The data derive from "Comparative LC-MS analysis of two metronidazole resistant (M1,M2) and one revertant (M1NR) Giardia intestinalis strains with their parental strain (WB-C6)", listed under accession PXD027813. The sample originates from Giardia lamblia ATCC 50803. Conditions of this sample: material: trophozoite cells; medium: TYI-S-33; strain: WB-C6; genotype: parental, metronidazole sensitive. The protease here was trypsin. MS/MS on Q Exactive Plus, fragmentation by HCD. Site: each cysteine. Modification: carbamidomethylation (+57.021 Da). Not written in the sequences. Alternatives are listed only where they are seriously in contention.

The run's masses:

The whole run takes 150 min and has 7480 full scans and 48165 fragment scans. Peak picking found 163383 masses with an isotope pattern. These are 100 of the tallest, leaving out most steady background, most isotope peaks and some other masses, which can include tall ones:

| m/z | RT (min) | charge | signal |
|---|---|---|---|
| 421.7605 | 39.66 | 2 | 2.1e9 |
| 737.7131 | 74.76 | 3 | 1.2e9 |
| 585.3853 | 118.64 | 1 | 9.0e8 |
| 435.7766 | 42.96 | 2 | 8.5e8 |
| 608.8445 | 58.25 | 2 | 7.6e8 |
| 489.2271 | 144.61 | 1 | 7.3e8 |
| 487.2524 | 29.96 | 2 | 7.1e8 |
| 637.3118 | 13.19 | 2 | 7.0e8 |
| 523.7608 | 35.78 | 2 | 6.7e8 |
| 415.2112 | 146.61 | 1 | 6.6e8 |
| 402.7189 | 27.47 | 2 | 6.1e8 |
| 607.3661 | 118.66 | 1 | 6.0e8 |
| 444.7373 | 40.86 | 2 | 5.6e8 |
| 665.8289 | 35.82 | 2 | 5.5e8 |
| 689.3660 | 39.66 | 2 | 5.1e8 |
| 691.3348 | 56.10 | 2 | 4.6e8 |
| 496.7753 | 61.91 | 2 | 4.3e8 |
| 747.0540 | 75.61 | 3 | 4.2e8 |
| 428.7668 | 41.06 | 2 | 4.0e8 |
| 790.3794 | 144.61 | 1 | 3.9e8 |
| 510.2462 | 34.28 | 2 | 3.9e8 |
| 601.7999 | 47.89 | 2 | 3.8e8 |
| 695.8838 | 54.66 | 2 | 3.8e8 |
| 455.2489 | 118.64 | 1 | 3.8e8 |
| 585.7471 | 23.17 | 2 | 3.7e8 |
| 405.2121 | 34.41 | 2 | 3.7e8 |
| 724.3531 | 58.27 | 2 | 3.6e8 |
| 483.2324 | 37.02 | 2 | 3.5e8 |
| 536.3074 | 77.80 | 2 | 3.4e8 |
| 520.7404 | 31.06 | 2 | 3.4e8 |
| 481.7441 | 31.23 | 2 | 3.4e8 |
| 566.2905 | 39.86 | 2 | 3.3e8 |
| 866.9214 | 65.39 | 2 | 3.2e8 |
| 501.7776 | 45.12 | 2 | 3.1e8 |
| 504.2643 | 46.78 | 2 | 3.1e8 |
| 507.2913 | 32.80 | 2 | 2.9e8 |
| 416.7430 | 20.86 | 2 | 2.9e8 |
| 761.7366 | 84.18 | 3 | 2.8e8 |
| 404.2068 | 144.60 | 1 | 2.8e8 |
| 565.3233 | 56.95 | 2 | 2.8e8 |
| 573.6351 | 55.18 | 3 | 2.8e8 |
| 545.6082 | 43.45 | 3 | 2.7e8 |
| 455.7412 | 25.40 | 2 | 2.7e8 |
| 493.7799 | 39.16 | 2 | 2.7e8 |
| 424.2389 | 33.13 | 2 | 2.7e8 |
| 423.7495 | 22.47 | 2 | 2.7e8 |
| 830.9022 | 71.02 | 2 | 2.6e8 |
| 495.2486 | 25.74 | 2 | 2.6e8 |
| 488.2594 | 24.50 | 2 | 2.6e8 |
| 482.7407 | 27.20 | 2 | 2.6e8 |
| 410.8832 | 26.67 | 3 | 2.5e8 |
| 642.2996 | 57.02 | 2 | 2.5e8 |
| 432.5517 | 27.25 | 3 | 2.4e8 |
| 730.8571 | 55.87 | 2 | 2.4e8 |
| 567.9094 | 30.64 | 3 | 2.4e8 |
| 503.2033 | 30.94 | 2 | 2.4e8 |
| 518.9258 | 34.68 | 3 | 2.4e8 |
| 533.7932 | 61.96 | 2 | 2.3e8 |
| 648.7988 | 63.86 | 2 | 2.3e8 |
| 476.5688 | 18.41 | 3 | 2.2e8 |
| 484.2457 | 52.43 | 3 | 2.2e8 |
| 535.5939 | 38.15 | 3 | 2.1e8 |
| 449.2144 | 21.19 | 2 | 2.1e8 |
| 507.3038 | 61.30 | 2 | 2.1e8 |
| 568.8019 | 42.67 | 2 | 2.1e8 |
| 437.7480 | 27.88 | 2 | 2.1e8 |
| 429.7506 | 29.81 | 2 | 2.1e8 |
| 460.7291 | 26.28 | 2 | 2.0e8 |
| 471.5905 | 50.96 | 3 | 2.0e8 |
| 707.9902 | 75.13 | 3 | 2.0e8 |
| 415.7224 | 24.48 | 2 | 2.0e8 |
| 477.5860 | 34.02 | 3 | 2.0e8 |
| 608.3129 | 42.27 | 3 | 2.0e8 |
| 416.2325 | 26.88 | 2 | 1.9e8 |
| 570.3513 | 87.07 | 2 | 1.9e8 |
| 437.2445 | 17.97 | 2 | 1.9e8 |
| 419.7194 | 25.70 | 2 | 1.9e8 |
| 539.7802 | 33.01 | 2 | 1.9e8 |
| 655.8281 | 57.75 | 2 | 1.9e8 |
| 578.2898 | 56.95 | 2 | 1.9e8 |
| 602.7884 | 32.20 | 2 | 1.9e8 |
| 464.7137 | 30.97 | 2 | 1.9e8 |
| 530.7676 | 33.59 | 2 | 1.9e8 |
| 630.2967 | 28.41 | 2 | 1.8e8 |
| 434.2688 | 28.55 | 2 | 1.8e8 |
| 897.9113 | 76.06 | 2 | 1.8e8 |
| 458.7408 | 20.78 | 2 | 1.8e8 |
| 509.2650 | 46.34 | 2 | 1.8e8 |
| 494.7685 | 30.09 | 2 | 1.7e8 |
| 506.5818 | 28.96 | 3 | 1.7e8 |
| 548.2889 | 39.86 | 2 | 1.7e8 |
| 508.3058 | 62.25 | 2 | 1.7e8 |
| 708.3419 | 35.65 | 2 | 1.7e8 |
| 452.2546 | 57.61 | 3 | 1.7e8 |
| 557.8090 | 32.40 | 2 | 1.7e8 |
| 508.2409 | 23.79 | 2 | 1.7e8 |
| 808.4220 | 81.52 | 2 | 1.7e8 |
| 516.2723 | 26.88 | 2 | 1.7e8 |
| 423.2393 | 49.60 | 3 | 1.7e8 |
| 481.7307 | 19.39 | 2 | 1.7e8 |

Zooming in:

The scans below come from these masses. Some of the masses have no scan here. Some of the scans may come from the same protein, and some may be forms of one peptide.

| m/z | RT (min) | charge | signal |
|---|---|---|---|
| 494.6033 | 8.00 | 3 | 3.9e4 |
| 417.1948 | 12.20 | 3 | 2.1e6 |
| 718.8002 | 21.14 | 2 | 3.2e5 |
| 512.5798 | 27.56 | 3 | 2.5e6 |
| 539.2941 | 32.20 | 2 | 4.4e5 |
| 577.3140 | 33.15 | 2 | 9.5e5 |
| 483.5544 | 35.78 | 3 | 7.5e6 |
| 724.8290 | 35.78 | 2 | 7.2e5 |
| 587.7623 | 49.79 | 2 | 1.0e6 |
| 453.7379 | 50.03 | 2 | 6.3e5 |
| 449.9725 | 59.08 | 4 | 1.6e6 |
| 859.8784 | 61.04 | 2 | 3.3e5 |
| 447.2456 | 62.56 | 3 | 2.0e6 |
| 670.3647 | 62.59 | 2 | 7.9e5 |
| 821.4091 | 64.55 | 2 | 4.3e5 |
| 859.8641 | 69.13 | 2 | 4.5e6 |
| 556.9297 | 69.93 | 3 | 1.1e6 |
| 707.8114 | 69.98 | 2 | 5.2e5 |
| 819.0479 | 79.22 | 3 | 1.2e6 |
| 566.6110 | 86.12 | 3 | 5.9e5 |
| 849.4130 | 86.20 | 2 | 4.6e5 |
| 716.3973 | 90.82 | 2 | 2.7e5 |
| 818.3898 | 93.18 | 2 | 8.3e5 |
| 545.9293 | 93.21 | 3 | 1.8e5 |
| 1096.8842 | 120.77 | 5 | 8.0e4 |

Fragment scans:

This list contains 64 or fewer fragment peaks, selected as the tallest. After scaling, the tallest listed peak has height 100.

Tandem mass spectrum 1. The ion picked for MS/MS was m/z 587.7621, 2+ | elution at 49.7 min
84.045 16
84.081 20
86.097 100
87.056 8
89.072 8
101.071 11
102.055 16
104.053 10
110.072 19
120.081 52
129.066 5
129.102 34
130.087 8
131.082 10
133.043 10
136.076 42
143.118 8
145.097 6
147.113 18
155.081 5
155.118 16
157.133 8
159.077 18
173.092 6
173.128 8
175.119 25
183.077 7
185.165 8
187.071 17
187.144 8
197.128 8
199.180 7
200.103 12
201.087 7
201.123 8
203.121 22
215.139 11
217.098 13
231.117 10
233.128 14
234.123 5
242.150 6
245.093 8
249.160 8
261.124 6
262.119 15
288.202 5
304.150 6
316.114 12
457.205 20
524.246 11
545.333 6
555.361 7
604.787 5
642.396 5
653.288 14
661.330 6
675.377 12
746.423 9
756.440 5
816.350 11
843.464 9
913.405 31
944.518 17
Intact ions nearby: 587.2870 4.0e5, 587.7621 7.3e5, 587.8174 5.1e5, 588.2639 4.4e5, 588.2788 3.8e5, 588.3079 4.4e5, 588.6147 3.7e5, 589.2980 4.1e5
Interpretation: FNPYEGYER
Confidence in the match: high, 99%
Fragment assignments: 84.045: imm. E-H2O | 87.056: imm. N | 102.055: imm. E | 120.081: imm. F | 136.076: imm. Y | 175.119: y1 | 234.123: a2 | 245.093: b2-NH3 | 262.119: b2 | 457.205: y7++ | 524.246: y4 | 653.288: y5 | 816.350: y6 | 913.405: y7

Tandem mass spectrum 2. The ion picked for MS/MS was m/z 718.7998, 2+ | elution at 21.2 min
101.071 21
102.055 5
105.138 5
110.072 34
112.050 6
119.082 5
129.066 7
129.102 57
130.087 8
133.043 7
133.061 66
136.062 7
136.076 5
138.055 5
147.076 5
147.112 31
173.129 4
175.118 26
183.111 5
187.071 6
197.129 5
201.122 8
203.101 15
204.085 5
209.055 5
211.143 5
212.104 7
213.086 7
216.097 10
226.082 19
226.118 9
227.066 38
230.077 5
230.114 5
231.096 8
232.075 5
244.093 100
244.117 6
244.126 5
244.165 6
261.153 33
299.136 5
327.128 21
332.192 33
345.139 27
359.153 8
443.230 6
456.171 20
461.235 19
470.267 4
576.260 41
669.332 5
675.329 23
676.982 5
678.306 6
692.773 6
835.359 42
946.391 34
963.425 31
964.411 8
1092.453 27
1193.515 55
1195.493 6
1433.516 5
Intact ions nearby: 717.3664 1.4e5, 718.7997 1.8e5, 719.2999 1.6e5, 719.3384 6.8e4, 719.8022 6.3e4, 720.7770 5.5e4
Interpretation: DQTEQCVDEANK
Confidence in the match: high, 99%
Fragment assignments: 101.071: imm. Q | 102.055: imm. E | 129.102: y1-H2O | 130.087: y1-NH3 | 133.043: imm. C(cam) | 147.112: y1 | 203.101: internal-TE-CO | 212.104: internal-QT-H2O | 213.086: internal-TE-H2O | 216.097: a2 | 226.082: b2-H2O | 227.066: b2-NH3 | 230.114: internal-QT | 231.096: internal-TE | 244.093: b2 | 244.126: y2-NH3 | 261.153: y2 | 327.128: b3-H2O | 332.192: y3 | 345.139: b3 | 359.153: internal-QTE | 443.230: y4-H2O | 456.171: b4-H2O | 461.235: y4 | 576.260: y5 | 675.329: y6 | 835.359: y7 | 946.391: y8-NH3 | 963.425: y8 | 1092.453: y9 | 1193.515: y10

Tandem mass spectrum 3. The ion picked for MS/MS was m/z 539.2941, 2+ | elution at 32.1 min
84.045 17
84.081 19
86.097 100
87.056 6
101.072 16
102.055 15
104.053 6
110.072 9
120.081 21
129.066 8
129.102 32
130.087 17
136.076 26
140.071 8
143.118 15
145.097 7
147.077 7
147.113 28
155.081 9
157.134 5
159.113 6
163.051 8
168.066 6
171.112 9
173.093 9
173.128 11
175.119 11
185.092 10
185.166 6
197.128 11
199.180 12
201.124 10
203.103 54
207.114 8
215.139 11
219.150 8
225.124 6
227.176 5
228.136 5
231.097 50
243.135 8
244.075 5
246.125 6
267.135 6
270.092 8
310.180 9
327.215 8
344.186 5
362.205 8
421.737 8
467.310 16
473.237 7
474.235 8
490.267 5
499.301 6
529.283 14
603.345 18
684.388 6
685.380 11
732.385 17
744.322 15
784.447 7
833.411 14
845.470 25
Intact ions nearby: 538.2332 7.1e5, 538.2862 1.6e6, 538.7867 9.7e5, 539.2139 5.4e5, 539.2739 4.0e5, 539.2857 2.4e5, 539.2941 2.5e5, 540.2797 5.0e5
Interpretation: TELELQNTK as its M+2 isotope
Confidence in the match: fairly high, 90%
Fragment assignments: 84.045: imm. E-H2O | 84.081: imm. K-NH3 | 86.097: imm. L/I | 87.056: imm. N | 101.072: imm. Q | 102.055: imm. E | 129.102: y1-H2O | 130.087: y1-NH3 | 147.113: y1 | 203.103: a2 | 215.139: internal-EL-CO | 225.124: internal-EL-H2O | 231.097: b2 | 243.135: internal-EL | 344.186: b3 | 362.205: y3 | 473.237: y4-NH3 | 490.267: y4 | 529.283: parent-H2O++ | 603.345: y5 | 732.385: y6 | 845.470: y7

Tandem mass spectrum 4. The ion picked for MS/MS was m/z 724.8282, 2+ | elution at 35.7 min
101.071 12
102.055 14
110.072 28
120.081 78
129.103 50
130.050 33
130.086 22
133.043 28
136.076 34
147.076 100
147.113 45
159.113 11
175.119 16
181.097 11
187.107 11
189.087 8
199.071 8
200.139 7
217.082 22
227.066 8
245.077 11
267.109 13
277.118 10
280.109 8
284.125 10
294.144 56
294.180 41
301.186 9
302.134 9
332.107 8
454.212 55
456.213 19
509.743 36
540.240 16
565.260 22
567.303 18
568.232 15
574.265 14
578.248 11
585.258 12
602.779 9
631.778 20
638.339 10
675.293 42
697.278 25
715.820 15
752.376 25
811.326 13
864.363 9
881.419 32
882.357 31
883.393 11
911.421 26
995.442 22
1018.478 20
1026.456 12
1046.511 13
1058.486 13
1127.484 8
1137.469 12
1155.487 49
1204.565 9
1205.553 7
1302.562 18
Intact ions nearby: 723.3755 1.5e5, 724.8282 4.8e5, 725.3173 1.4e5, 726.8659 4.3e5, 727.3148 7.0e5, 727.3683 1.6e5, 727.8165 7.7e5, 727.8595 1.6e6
Interpretation: VSDEHENAICFK
Confidence in the match: high, 99%
Fragment assignments: 102.055: imm. E | 110.072: imm. H | 120.081: imm. F | 129.103: y1-H2O | 130.086: y1-NH3 | 133.043: imm. C(cam) | 147.113: y1 | 159.113: a2 | 187.107: b2 | 217.082: internal-DE-CO | 227.066: internal-DE-H2O | 245.077: internal-DE | 267.109: internal-EH | 284.125: b3-H2O | 294.180: y2 | 302.134: b3 | 332.107: internal-SDE | 454.212: y3 | 509.743: y8++ | 540.240: a5 | 565.260: y9-H2O++ | 567.303: y4 | 568.232: b5 | 574.265: y9++ | 578.248: b10++ | 631.778: y10++ | 638.339: y5 | 675.293: y11++ | 697.278: b6 | 715.820: parent-H2O++ | 752.376: y6 | 811.326: b7 | 881.419: y7 | 882.357: b8 | 995.442: b9 | 1018.478: y8 | 1127.484: a10 | 1137.469: b10-H2O | 1155.487: b10

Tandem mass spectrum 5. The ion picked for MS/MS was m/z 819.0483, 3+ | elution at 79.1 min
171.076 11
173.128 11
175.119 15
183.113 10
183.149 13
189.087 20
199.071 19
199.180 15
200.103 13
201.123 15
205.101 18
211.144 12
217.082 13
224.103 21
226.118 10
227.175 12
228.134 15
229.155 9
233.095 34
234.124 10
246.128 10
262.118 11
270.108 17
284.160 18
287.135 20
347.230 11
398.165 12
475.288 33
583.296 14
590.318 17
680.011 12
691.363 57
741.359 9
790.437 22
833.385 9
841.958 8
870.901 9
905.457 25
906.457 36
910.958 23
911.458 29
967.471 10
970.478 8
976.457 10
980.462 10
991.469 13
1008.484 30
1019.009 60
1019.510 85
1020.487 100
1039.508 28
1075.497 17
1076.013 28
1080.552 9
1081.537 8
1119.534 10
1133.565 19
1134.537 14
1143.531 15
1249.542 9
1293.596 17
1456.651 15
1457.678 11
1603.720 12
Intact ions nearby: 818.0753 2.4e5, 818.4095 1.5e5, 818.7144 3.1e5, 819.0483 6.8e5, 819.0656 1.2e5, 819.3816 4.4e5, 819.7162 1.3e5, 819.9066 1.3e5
Interpretation: ESAQGGLAHFYCLDDVTDGATVK as its M+1 isotope
Confidence in the match: high, 99%
Fragment assignments: 189.087: a2 | 199.071: b2-H2O | 200.103: internal-AQ | 201.123: y4-NH3++ | 217.082: b2 | 228.134: internal-GGL | 229.155: y2-NH3 | 270.108: b3-H2O | 287.135: internal-SAQ | 347.230: y3 | 398.165: b4-H2O | 475.288: y5 | 590.318: y6 | 691.363: y7 | 790.437: y8 | 833.385: b9-H2O | 870.901: y15++ | 905.457: y9 | 906.457: y9 M+1 | 980.462: b10-H2O | 991.469: y18++ | 1020.487: y10 | 1075.497: y20-NH3++ | 1119.534: y21++ | 1133.565: y11 | 1143.531: b11-H2O | 1293.596: y12 | 1456.651: y13 | 1603.720: y14

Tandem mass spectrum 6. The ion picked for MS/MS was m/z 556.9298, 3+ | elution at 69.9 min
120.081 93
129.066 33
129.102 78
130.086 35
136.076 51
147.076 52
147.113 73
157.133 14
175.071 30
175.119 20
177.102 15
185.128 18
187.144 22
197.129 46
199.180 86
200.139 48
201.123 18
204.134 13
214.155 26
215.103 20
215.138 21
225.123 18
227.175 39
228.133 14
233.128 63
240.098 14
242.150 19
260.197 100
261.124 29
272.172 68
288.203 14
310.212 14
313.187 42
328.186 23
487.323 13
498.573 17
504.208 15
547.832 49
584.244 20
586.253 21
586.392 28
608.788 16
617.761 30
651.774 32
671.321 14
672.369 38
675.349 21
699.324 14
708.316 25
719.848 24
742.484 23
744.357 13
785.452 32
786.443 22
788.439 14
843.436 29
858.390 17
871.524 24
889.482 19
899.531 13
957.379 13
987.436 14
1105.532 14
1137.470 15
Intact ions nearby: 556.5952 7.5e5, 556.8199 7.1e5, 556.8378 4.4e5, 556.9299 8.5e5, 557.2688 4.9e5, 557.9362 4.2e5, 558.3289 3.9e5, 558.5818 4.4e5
Interpretation: SSPYQDFPHFSDIK as its M+1 isotope
Confidence in the match: fairly high, 85%
Fragment assignments: 120.081: imm. F | 129.102: y1-H2O | 130.086: y1-NH3 | 136.076: imm. Y | 147.076: a2 | 147.113: y1 | 175.071: b2 | 260.197: y2 | 498.573: y12+++ | 504.208: internal-PYQD | 584.244: internal-PHFSD | 608.788: y10-NH3++ | 843.436: y7 | 1105.532: y9

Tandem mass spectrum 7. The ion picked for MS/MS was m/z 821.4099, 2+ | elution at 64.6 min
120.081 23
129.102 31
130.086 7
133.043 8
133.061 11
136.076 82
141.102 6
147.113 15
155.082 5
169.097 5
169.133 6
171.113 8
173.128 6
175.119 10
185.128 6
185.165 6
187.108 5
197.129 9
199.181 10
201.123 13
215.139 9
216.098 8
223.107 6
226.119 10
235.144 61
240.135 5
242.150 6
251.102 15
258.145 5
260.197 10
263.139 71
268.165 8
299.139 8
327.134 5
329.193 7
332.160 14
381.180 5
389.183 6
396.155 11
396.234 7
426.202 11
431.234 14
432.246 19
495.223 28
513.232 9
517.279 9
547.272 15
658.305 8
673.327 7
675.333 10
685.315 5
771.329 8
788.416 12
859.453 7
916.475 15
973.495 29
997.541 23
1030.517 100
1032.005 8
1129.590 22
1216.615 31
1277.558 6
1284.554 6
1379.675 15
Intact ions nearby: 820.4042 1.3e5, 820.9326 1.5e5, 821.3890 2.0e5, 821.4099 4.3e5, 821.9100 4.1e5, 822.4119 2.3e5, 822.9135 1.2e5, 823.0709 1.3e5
Interpretation: VYYSVGGGALQDGDLK
Confidence in the match: high, 99%
Fragment assignments: 129.102: y1-H2O | 130.086: y1-NH3 | 136.076: imm. Y | 147.113: y1 | 169.097: internal-SV-H2O | 185.128: internal-AL | 187.108: internal-SV | 223.107: internal-YS-CO | 235.144: a2 | 242.150: internal-LQ | 251.102: internal-YS | 260.197: y2 | 263.139: b2 | 299.139: internal-YY-CO | 327.134: internal-YY | 426.202: b3 | 432.246: y4 | 495.223: b4-H2O | 513.232: b4 | 547.272: y5 | 658.305: y6-NH3 | 675.333: y6 | 788.416: y7 | 859.453: y8 | 916.475: y9 | 973.495: y10 | 1030.517: y11 | 1129.590: y12 | 1216.615: y13 | 1379.675: y14

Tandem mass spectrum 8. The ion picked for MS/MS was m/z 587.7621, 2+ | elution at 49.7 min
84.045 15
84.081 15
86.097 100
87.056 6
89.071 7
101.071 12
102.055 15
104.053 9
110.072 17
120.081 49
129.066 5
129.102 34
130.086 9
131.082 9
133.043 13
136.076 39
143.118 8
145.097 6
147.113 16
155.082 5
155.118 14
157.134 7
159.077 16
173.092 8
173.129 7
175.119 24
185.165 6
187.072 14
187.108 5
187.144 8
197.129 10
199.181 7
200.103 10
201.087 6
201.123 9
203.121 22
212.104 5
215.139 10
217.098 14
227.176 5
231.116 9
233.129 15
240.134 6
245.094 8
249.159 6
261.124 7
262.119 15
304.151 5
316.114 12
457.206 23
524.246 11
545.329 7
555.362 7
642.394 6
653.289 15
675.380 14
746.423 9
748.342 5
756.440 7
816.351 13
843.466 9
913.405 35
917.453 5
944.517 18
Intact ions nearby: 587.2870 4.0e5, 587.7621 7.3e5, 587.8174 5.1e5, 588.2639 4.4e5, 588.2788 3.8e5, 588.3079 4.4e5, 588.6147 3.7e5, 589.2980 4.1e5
The same precursor as scan 1 and at about the same time. Recurring here: that scan's b2, y1, y4, y5, y6, y7 and y7++.
Interpretation: FNPYEGYER
Confidence in the match: high, 99%
Fragment assignments: 84.045: imm. E-H2O | 87.056: imm. N | 102.055: imm. E | 120.081: imm. F | 136.076: imm. Y | 175.119: y1 | 245.094: b2-NH3 | 262.119: b2 | 457.206: y7++ | 524.246: y4 | 653.289: y5 | 816.351: y6 | 913.405: y7

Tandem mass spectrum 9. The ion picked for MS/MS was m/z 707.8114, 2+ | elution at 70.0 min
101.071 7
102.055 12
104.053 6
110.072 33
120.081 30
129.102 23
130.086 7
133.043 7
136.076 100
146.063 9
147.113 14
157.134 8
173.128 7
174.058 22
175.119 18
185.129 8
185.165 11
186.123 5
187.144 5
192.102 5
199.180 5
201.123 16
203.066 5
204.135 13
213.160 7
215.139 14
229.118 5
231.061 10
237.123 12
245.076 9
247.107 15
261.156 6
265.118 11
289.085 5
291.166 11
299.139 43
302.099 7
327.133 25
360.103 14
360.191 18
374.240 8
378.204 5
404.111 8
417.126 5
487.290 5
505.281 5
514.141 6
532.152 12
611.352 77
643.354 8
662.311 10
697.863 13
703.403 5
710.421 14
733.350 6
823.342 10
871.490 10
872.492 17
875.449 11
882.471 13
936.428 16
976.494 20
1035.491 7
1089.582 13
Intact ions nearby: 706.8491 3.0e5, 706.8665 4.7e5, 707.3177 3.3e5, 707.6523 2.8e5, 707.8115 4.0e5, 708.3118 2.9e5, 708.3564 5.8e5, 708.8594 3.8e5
Interpretation: [Acetyl]-MDDEGDVPPIER
Confidence in the match: high, 99%
Fragment assignments: 102.055: imm. E | 104.053: imm. M | 146.063: a1 | 174.058: b1 | 175.119: y1 | 289.085: b2 | 404.111: b3 | 611.352: y5 | 710.421: y6 | 882.471: y8

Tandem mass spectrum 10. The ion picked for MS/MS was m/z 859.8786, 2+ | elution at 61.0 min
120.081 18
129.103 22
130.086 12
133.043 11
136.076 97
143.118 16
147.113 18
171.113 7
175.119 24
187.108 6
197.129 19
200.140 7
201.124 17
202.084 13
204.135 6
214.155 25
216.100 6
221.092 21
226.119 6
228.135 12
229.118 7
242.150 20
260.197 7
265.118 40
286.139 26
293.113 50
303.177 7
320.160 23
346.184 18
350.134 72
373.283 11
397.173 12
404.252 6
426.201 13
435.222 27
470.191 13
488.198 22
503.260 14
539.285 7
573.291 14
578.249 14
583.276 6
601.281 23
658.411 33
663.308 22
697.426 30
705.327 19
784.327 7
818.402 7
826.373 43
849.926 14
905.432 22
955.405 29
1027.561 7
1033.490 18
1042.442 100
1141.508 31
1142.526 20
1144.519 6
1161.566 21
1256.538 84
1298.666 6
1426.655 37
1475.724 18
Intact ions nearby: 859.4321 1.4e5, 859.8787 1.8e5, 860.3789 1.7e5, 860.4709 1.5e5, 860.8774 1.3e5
Interpretation: YEGIDVSEYSTEGNR
Confidence in the match: high, 99%
Fragment assignments: 136.076: imm. Y | 143.118: internal-GI-CO | 171.113: internal-GI | 175.119: y1 | 187.108: internal-VS | 201.124: internal-ID-CO | 229.118: internal-ID | 265.118: a2 | 286.139: internal-GID | 293.113: b2 | 346.184: y3 | 350.134: b3 | 578.249: b5 | 663.308: y6 | 826.373: y7 | 955.405: y8 | 1042.442: y9 | 1141.508: y10 | 1256.538: y11 | 1426.655: y13

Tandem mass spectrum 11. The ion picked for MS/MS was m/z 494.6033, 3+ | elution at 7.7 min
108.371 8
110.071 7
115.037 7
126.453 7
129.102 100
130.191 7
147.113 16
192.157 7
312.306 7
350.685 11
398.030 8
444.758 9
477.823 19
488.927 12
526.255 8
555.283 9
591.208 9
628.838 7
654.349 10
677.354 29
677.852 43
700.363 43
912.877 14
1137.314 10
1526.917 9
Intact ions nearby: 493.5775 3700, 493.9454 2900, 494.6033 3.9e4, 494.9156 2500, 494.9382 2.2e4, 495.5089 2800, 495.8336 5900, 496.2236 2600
Interpretation: KPEAEVKPEQAQK
Confidence in the match: high, 99%
Fragment assignments: 129.102: y1-H2O | 147.113: y1 | 350.685: y6++ | 488.927: parent-NH3+++ | 526.255: internal-PEAEV | 555.283: b5 | 628.838: y11++ | 654.349: b6 | 677.354: y12++ | 677.852: y12++ M+1 | 700.363: y6

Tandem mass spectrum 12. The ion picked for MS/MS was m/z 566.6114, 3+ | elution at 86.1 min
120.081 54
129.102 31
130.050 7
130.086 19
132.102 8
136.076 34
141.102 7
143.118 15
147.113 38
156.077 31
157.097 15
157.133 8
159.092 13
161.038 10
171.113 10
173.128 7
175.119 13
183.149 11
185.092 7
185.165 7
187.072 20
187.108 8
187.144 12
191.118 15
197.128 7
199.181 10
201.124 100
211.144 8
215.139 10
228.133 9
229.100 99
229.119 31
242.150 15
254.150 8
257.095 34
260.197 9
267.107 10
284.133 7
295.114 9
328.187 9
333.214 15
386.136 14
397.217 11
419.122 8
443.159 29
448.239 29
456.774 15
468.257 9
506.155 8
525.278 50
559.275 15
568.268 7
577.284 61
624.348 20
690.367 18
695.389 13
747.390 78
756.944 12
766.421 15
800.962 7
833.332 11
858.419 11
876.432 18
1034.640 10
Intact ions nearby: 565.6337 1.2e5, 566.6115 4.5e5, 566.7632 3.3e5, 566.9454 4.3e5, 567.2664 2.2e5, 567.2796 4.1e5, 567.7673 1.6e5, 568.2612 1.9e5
Interpretation: DIVSCEEVAAVGALQH
Confidence in the match: high, 99%
Fragment assignments: 156.077: y1 | 201.124: a2 | 228.133: internal-AVG | 229.119: b2 | 242.150: internal-VAA | 267.107: y2-NH3 | 284.133: y2 | 328.187: b3 | 397.217: y3 | 419.122: internal-CEE | 468.257: y4 | 506.155: internal-SCEE | 525.278: y5 | 624.348: y6 | 695.389: y7 | 766.421: y8 | 833.332: b7

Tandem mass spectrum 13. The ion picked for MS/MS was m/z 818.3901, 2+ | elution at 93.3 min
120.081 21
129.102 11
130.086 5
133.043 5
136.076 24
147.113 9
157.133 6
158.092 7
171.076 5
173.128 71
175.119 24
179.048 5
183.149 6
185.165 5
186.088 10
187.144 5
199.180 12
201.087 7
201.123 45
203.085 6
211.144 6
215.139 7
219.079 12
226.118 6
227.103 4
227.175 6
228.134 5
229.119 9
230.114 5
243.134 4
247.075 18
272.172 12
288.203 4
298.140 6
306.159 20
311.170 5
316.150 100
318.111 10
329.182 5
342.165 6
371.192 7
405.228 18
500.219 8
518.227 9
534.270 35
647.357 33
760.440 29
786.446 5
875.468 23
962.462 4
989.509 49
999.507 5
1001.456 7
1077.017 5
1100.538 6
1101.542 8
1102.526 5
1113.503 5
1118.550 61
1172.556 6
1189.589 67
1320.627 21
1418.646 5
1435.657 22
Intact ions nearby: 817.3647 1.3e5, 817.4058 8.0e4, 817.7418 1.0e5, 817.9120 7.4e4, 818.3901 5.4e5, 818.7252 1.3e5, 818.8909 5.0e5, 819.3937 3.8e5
Interpretation: SLDMAENDIIEVMR
Confidence in the match: high, 99%
Fragment assignments: 158.092: y1-NH3 | 173.128: a2 | 175.119: y1 | 199.180: internal-II-CO | 201.087: internal-AE | 201.123: b2 | 203.085: internal-MA | 215.139: internal-IE-CO | 219.079: internal-DM-CO | 227.175: internal-II | 229.119: internal-LD | 243.134: internal-IE | 247.075: internal-DM | 298.140: b3-H2O | 306.159: y2 | 316.150: b3 | 318.111: internal-DMA | 405.228: y3 | 500.219: b5-H2O | 518.227: b5 | 534.270: y4 | 647.357: y5 | 760.440: y6 | 875.468: y7 | 989.509: y8 | 1100.538: y9-H2O | 1101.542: y9-H2O M+1 | 1118.550: y9 | 1172.556: y10-NH3 | 1189.589: y10 | 1320.627: y11 | 1435.657: y12

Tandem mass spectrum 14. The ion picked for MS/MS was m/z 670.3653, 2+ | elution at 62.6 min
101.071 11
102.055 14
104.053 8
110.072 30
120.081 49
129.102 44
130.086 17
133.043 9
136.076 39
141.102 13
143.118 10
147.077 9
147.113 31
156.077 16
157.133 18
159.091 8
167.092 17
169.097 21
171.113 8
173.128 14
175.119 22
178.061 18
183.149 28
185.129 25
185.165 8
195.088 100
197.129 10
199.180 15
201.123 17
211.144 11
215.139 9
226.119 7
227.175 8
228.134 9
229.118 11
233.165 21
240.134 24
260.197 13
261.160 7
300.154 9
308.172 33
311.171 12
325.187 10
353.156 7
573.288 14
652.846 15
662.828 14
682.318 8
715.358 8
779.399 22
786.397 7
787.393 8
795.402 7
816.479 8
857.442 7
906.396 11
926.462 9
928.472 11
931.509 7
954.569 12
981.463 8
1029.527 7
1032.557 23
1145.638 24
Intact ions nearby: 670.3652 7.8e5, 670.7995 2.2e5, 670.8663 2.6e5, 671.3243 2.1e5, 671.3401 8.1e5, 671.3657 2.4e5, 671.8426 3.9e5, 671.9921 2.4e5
Interpretation: GHLTDSAIADVLK
Confidence in the match: high, 99%
Fragment assignments: 110.072: imm. H | 129.102: y1-H2O | 130.086: y1-NH3 | 147.113: y1 | 167.092: a2 | 195.088: b2 | 260.197: y2 | 300.154: internal-IAD | 308.172: b3 | 682.318: b7 | 795.402: b8 | 816.479: y8 | 931.509: y9 | 981.463: b10 | 1032.557: y10 | 1145.638: y11

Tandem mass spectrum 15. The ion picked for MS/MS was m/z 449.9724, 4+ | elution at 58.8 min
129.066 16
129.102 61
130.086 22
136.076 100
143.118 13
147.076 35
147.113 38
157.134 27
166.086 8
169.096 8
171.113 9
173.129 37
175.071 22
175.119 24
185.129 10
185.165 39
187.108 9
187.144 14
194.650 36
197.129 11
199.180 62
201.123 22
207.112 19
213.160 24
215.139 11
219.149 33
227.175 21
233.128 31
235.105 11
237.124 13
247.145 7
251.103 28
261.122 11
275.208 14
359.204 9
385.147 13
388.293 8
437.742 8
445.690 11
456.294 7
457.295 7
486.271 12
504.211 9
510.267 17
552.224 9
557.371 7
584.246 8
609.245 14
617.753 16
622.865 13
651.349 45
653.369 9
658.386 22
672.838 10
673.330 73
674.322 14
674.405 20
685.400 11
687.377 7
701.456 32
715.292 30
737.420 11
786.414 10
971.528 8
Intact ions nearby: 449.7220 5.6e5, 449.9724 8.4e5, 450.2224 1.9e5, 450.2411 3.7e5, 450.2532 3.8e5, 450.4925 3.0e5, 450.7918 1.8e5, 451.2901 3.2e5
Interpretation: SSPYQDFPHFSDIKK as its M+1 isotope
Confidence in the match: high, 99%
Fragment assignments: 129.102: y1-H2O | 130.086: y1-NH3 | 136.076: imm. Y | 147.076: a2 | 147.113: y1 | 175.071: b2 | 194.650: y3++ | 275.208: y2 | 388.293: y3 | 437.742: y7++ | 486.271: y8++ | 504.211: internal-PYQD | 584.246: internal-PHFSD | 672.838: y11-NH3++ | 737.420: y6 | 971.528: y8

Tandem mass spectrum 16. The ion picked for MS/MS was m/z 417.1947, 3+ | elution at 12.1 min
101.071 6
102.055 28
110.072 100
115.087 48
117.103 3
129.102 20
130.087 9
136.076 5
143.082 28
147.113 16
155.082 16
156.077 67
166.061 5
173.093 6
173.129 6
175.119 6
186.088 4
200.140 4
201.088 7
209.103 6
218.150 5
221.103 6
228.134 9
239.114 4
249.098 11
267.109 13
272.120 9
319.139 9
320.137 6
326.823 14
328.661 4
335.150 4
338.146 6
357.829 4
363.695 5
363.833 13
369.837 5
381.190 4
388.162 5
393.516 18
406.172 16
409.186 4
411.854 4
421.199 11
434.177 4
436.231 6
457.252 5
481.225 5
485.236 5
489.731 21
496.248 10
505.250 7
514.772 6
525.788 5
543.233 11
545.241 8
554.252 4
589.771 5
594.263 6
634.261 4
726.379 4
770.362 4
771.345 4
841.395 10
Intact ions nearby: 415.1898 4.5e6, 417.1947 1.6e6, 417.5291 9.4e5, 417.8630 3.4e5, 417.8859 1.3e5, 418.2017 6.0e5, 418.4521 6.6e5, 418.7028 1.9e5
Interpretation: none found

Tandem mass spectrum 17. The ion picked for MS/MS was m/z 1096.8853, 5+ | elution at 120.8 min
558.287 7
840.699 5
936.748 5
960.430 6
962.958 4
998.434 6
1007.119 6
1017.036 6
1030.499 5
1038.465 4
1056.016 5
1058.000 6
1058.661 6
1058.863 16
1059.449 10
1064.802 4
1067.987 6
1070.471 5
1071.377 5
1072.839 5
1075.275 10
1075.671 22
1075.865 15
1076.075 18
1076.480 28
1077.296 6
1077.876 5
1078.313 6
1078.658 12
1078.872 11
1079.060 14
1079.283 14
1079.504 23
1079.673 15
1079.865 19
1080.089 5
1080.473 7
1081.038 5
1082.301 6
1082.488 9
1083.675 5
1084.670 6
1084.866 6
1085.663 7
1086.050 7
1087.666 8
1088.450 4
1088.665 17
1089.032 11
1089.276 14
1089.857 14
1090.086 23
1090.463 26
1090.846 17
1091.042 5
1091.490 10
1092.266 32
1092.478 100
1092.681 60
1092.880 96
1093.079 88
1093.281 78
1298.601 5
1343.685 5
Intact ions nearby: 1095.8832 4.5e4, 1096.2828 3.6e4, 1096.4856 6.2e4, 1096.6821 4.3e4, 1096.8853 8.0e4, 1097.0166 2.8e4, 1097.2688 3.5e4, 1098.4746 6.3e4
Interpretation: no peptide assigned

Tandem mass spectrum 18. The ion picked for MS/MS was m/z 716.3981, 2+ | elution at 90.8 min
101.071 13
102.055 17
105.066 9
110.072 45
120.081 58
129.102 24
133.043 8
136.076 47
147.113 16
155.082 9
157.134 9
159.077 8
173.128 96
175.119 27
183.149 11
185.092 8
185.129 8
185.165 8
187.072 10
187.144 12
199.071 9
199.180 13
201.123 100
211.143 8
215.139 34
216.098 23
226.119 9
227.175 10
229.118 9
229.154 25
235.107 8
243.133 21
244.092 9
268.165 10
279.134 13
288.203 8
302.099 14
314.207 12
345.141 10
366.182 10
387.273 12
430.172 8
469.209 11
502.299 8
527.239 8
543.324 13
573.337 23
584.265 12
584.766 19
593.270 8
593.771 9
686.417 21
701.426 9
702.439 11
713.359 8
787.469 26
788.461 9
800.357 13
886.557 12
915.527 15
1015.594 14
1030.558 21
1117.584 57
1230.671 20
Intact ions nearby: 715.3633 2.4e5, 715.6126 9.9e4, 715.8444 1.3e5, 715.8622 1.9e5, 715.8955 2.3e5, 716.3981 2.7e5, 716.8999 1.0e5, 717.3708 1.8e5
Interpretation: SILSDQTLADVLR as its M+1 isotope
Confidence in the match: high, 99%
Fragment assignments: 101.071: imm. Q | 173.128: a2 | 175.119: y1 | 201.123: b2 | 288.203: y2 | 314.207: b3 | 345.141: internal-DQT | 387.273: y3 | 502.299: y4 | 573.337: y5 | 686.417: y6 | 787.469: y7 | 915.527: y8 | 1030.558: y9 | 1117.584: y10 | 1230.671: y11

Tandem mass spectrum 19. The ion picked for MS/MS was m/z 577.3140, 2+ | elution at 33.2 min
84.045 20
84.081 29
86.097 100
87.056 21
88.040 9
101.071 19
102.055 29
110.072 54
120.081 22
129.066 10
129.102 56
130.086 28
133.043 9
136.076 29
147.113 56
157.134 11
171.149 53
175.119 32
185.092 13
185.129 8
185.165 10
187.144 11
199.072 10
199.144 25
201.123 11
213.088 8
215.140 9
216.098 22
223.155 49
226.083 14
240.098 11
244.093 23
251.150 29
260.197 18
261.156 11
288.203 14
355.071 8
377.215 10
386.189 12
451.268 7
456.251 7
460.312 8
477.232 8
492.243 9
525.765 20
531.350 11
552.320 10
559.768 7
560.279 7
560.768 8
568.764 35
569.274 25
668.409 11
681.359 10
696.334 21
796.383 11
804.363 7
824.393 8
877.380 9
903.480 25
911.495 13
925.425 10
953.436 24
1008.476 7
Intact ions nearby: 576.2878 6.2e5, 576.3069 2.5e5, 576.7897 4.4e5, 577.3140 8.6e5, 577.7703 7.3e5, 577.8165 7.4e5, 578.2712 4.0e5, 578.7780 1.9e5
Interpretation: HIALLESENK
Confidence in the match: fairly high, 90%
Fragment assignments: 84.045: imm. E-H2O | 84.081: imm. K-NH3 | 86.097: imm. L/I | 87.056: imm. N | 102.055: imm. E | 110.072: imm. H | 129.102: y1-H2O | 130.086: y1-NH3 | 147.113: y1 | 223.155: a2 | 251.150: b2 | 261.156: y2 | 477.232: y4 | 903.480: y8
Another precursor seems to contribute: VVEQGFDTTR, charge 2, m/z 576.29; its peaks: 175.119: y1 | 199.144: b2 | 377.215: y3 | 492.243: y4 | 696.334: y6 | 824.393: y7 | 953.436: y8

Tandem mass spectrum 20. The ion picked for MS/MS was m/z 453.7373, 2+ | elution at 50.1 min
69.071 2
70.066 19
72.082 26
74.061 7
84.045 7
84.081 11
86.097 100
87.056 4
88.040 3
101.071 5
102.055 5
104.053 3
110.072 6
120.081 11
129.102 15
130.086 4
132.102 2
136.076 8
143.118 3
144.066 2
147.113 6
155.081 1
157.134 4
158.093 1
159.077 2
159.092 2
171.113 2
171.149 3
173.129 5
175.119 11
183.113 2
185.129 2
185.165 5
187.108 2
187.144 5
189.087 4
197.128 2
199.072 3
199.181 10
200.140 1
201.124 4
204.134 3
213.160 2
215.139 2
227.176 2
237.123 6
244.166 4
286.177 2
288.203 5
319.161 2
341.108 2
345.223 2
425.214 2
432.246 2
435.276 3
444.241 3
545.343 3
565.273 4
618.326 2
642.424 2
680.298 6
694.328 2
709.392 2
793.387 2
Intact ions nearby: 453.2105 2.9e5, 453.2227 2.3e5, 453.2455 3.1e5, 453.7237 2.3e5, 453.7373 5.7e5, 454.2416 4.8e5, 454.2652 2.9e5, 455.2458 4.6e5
Interpretation: ILDFQDR
Confidence in the match: fairly high, 95%
Fragment assignments: 84.045: imm. Q-NH3 | 86.097: imm. L/I | 88.040: imm. D | 101.071: imm. Q | 120.081: imm. F | 158.093: y1-NH3 | 175.119: y1 | 199.181: a2 | 227.176: b2 | 565.273: y4 | 680.298: y5 | 793.387: y6

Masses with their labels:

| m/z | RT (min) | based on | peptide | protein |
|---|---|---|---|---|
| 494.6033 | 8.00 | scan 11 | KPEAEVKPEQAQK | Sentrin (A8BE94) |
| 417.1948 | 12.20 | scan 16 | unlabelled | - |
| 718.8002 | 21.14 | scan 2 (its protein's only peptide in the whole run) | DQTEQCVDEANK | Uncharacterized protein (A8BGH9) (rests on one peptide) |
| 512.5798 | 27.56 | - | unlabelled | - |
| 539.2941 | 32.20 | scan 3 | TELELQNTK as its M+2 isotope | Ankyrin repeat protein 1 (D3KGW3) |
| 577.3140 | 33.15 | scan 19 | HIALLESENK | Ankyrin repeat protein 1 (D3KGW3) |
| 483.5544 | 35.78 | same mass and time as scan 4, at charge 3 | VSDEHENAICFK | Sentrin (A8BE94) |
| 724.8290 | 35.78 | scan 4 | VSDEHENAICFK | Sentrin (A8BE94) |
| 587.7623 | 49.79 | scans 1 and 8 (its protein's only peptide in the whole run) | FNPYEGYER | Bystin (A8BB33) (rests on one peptide) |
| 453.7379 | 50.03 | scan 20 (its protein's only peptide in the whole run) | ILDFQDR | Got1 family protein (A0A644F4C6) (rests on one peptide) |
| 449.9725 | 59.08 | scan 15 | SSPYQDFPHFSDIKK as its M+1 isotope | L-serine dehydratase (A8B2X2) |
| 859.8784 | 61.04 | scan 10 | YEGIDVSEYSTEGNR | Ankyrin repeat protein 1 (D3KGW3) |
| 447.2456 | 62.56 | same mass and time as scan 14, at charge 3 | GHLTDSAIADVLK | L-serine dehydratase (A8B2X2) |
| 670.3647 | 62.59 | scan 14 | GHLTDSAIADVLK | L-serine dehydratase (A8B2X2) |
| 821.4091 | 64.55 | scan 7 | VYYSVGGGALQDGDLK | L-serine dehydratase (A8B2X2) |
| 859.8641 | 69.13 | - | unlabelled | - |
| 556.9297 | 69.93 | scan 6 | SSPYQDFPHFSDIK as its M+1 isotope | L-serine dehydratase (A8B2X2) |
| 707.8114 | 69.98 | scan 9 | [Acetyl]-MDDEGDVPPIER | Sentrin (A8BE94) |
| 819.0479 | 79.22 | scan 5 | ESAQGGLAHFYCLDDVTDGATVK as its M+1 isotope | L-serine dehydratase (A8B2X2) |
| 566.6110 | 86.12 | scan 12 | DIVSCEEVAAVGALQH | L-serine dehydratase (A8B2X2) |
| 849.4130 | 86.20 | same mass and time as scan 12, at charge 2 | DIVSCEEVAAVGALQH | L-serine dehydratase (A8B2X2) |
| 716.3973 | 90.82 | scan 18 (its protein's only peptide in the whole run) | SILSDQTLADVLR as its M+1 isotope | Bystin (A8BB33) (rests on one peptide) |
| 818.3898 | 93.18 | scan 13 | SLDMAENDIIEVMR | Sentrin (A8BE94) |
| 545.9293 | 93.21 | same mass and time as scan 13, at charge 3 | SLDMAENDIIEVMR | Sentrin (A8BE94) |
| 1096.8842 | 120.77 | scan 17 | unlabelled | - |

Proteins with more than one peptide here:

- Scans 1, 8 and 18: 2 peptides of Bystin (GL50803_0016882, A8BB33). These scans cover residues 180-188 and 208-220 of its 479 residues.
- Scans 3, 10 and 19: 3 peptides of Ankyrin repeat protein 1 (GL50803_0016471, D3KGW3). These scans cover residues 244-253, 377-385 and 676-690 of its 789 residues.
- Scans 4, 9, 11 and 13: 4 peptides of Sentrin (GL50803_007760, A8BE94). These scans cover residues 1-25, 30-41 and 83-96 of its 102 residues.
- Scans 5, 6, 7, 12, 14 and 15: 6 peptides of L-serine dehydratase (GL50803_0015090, A8B2X2). These scans cover residues 93-105, 140-155, 192-206, 402-417 and 483-505 of its 516 residues.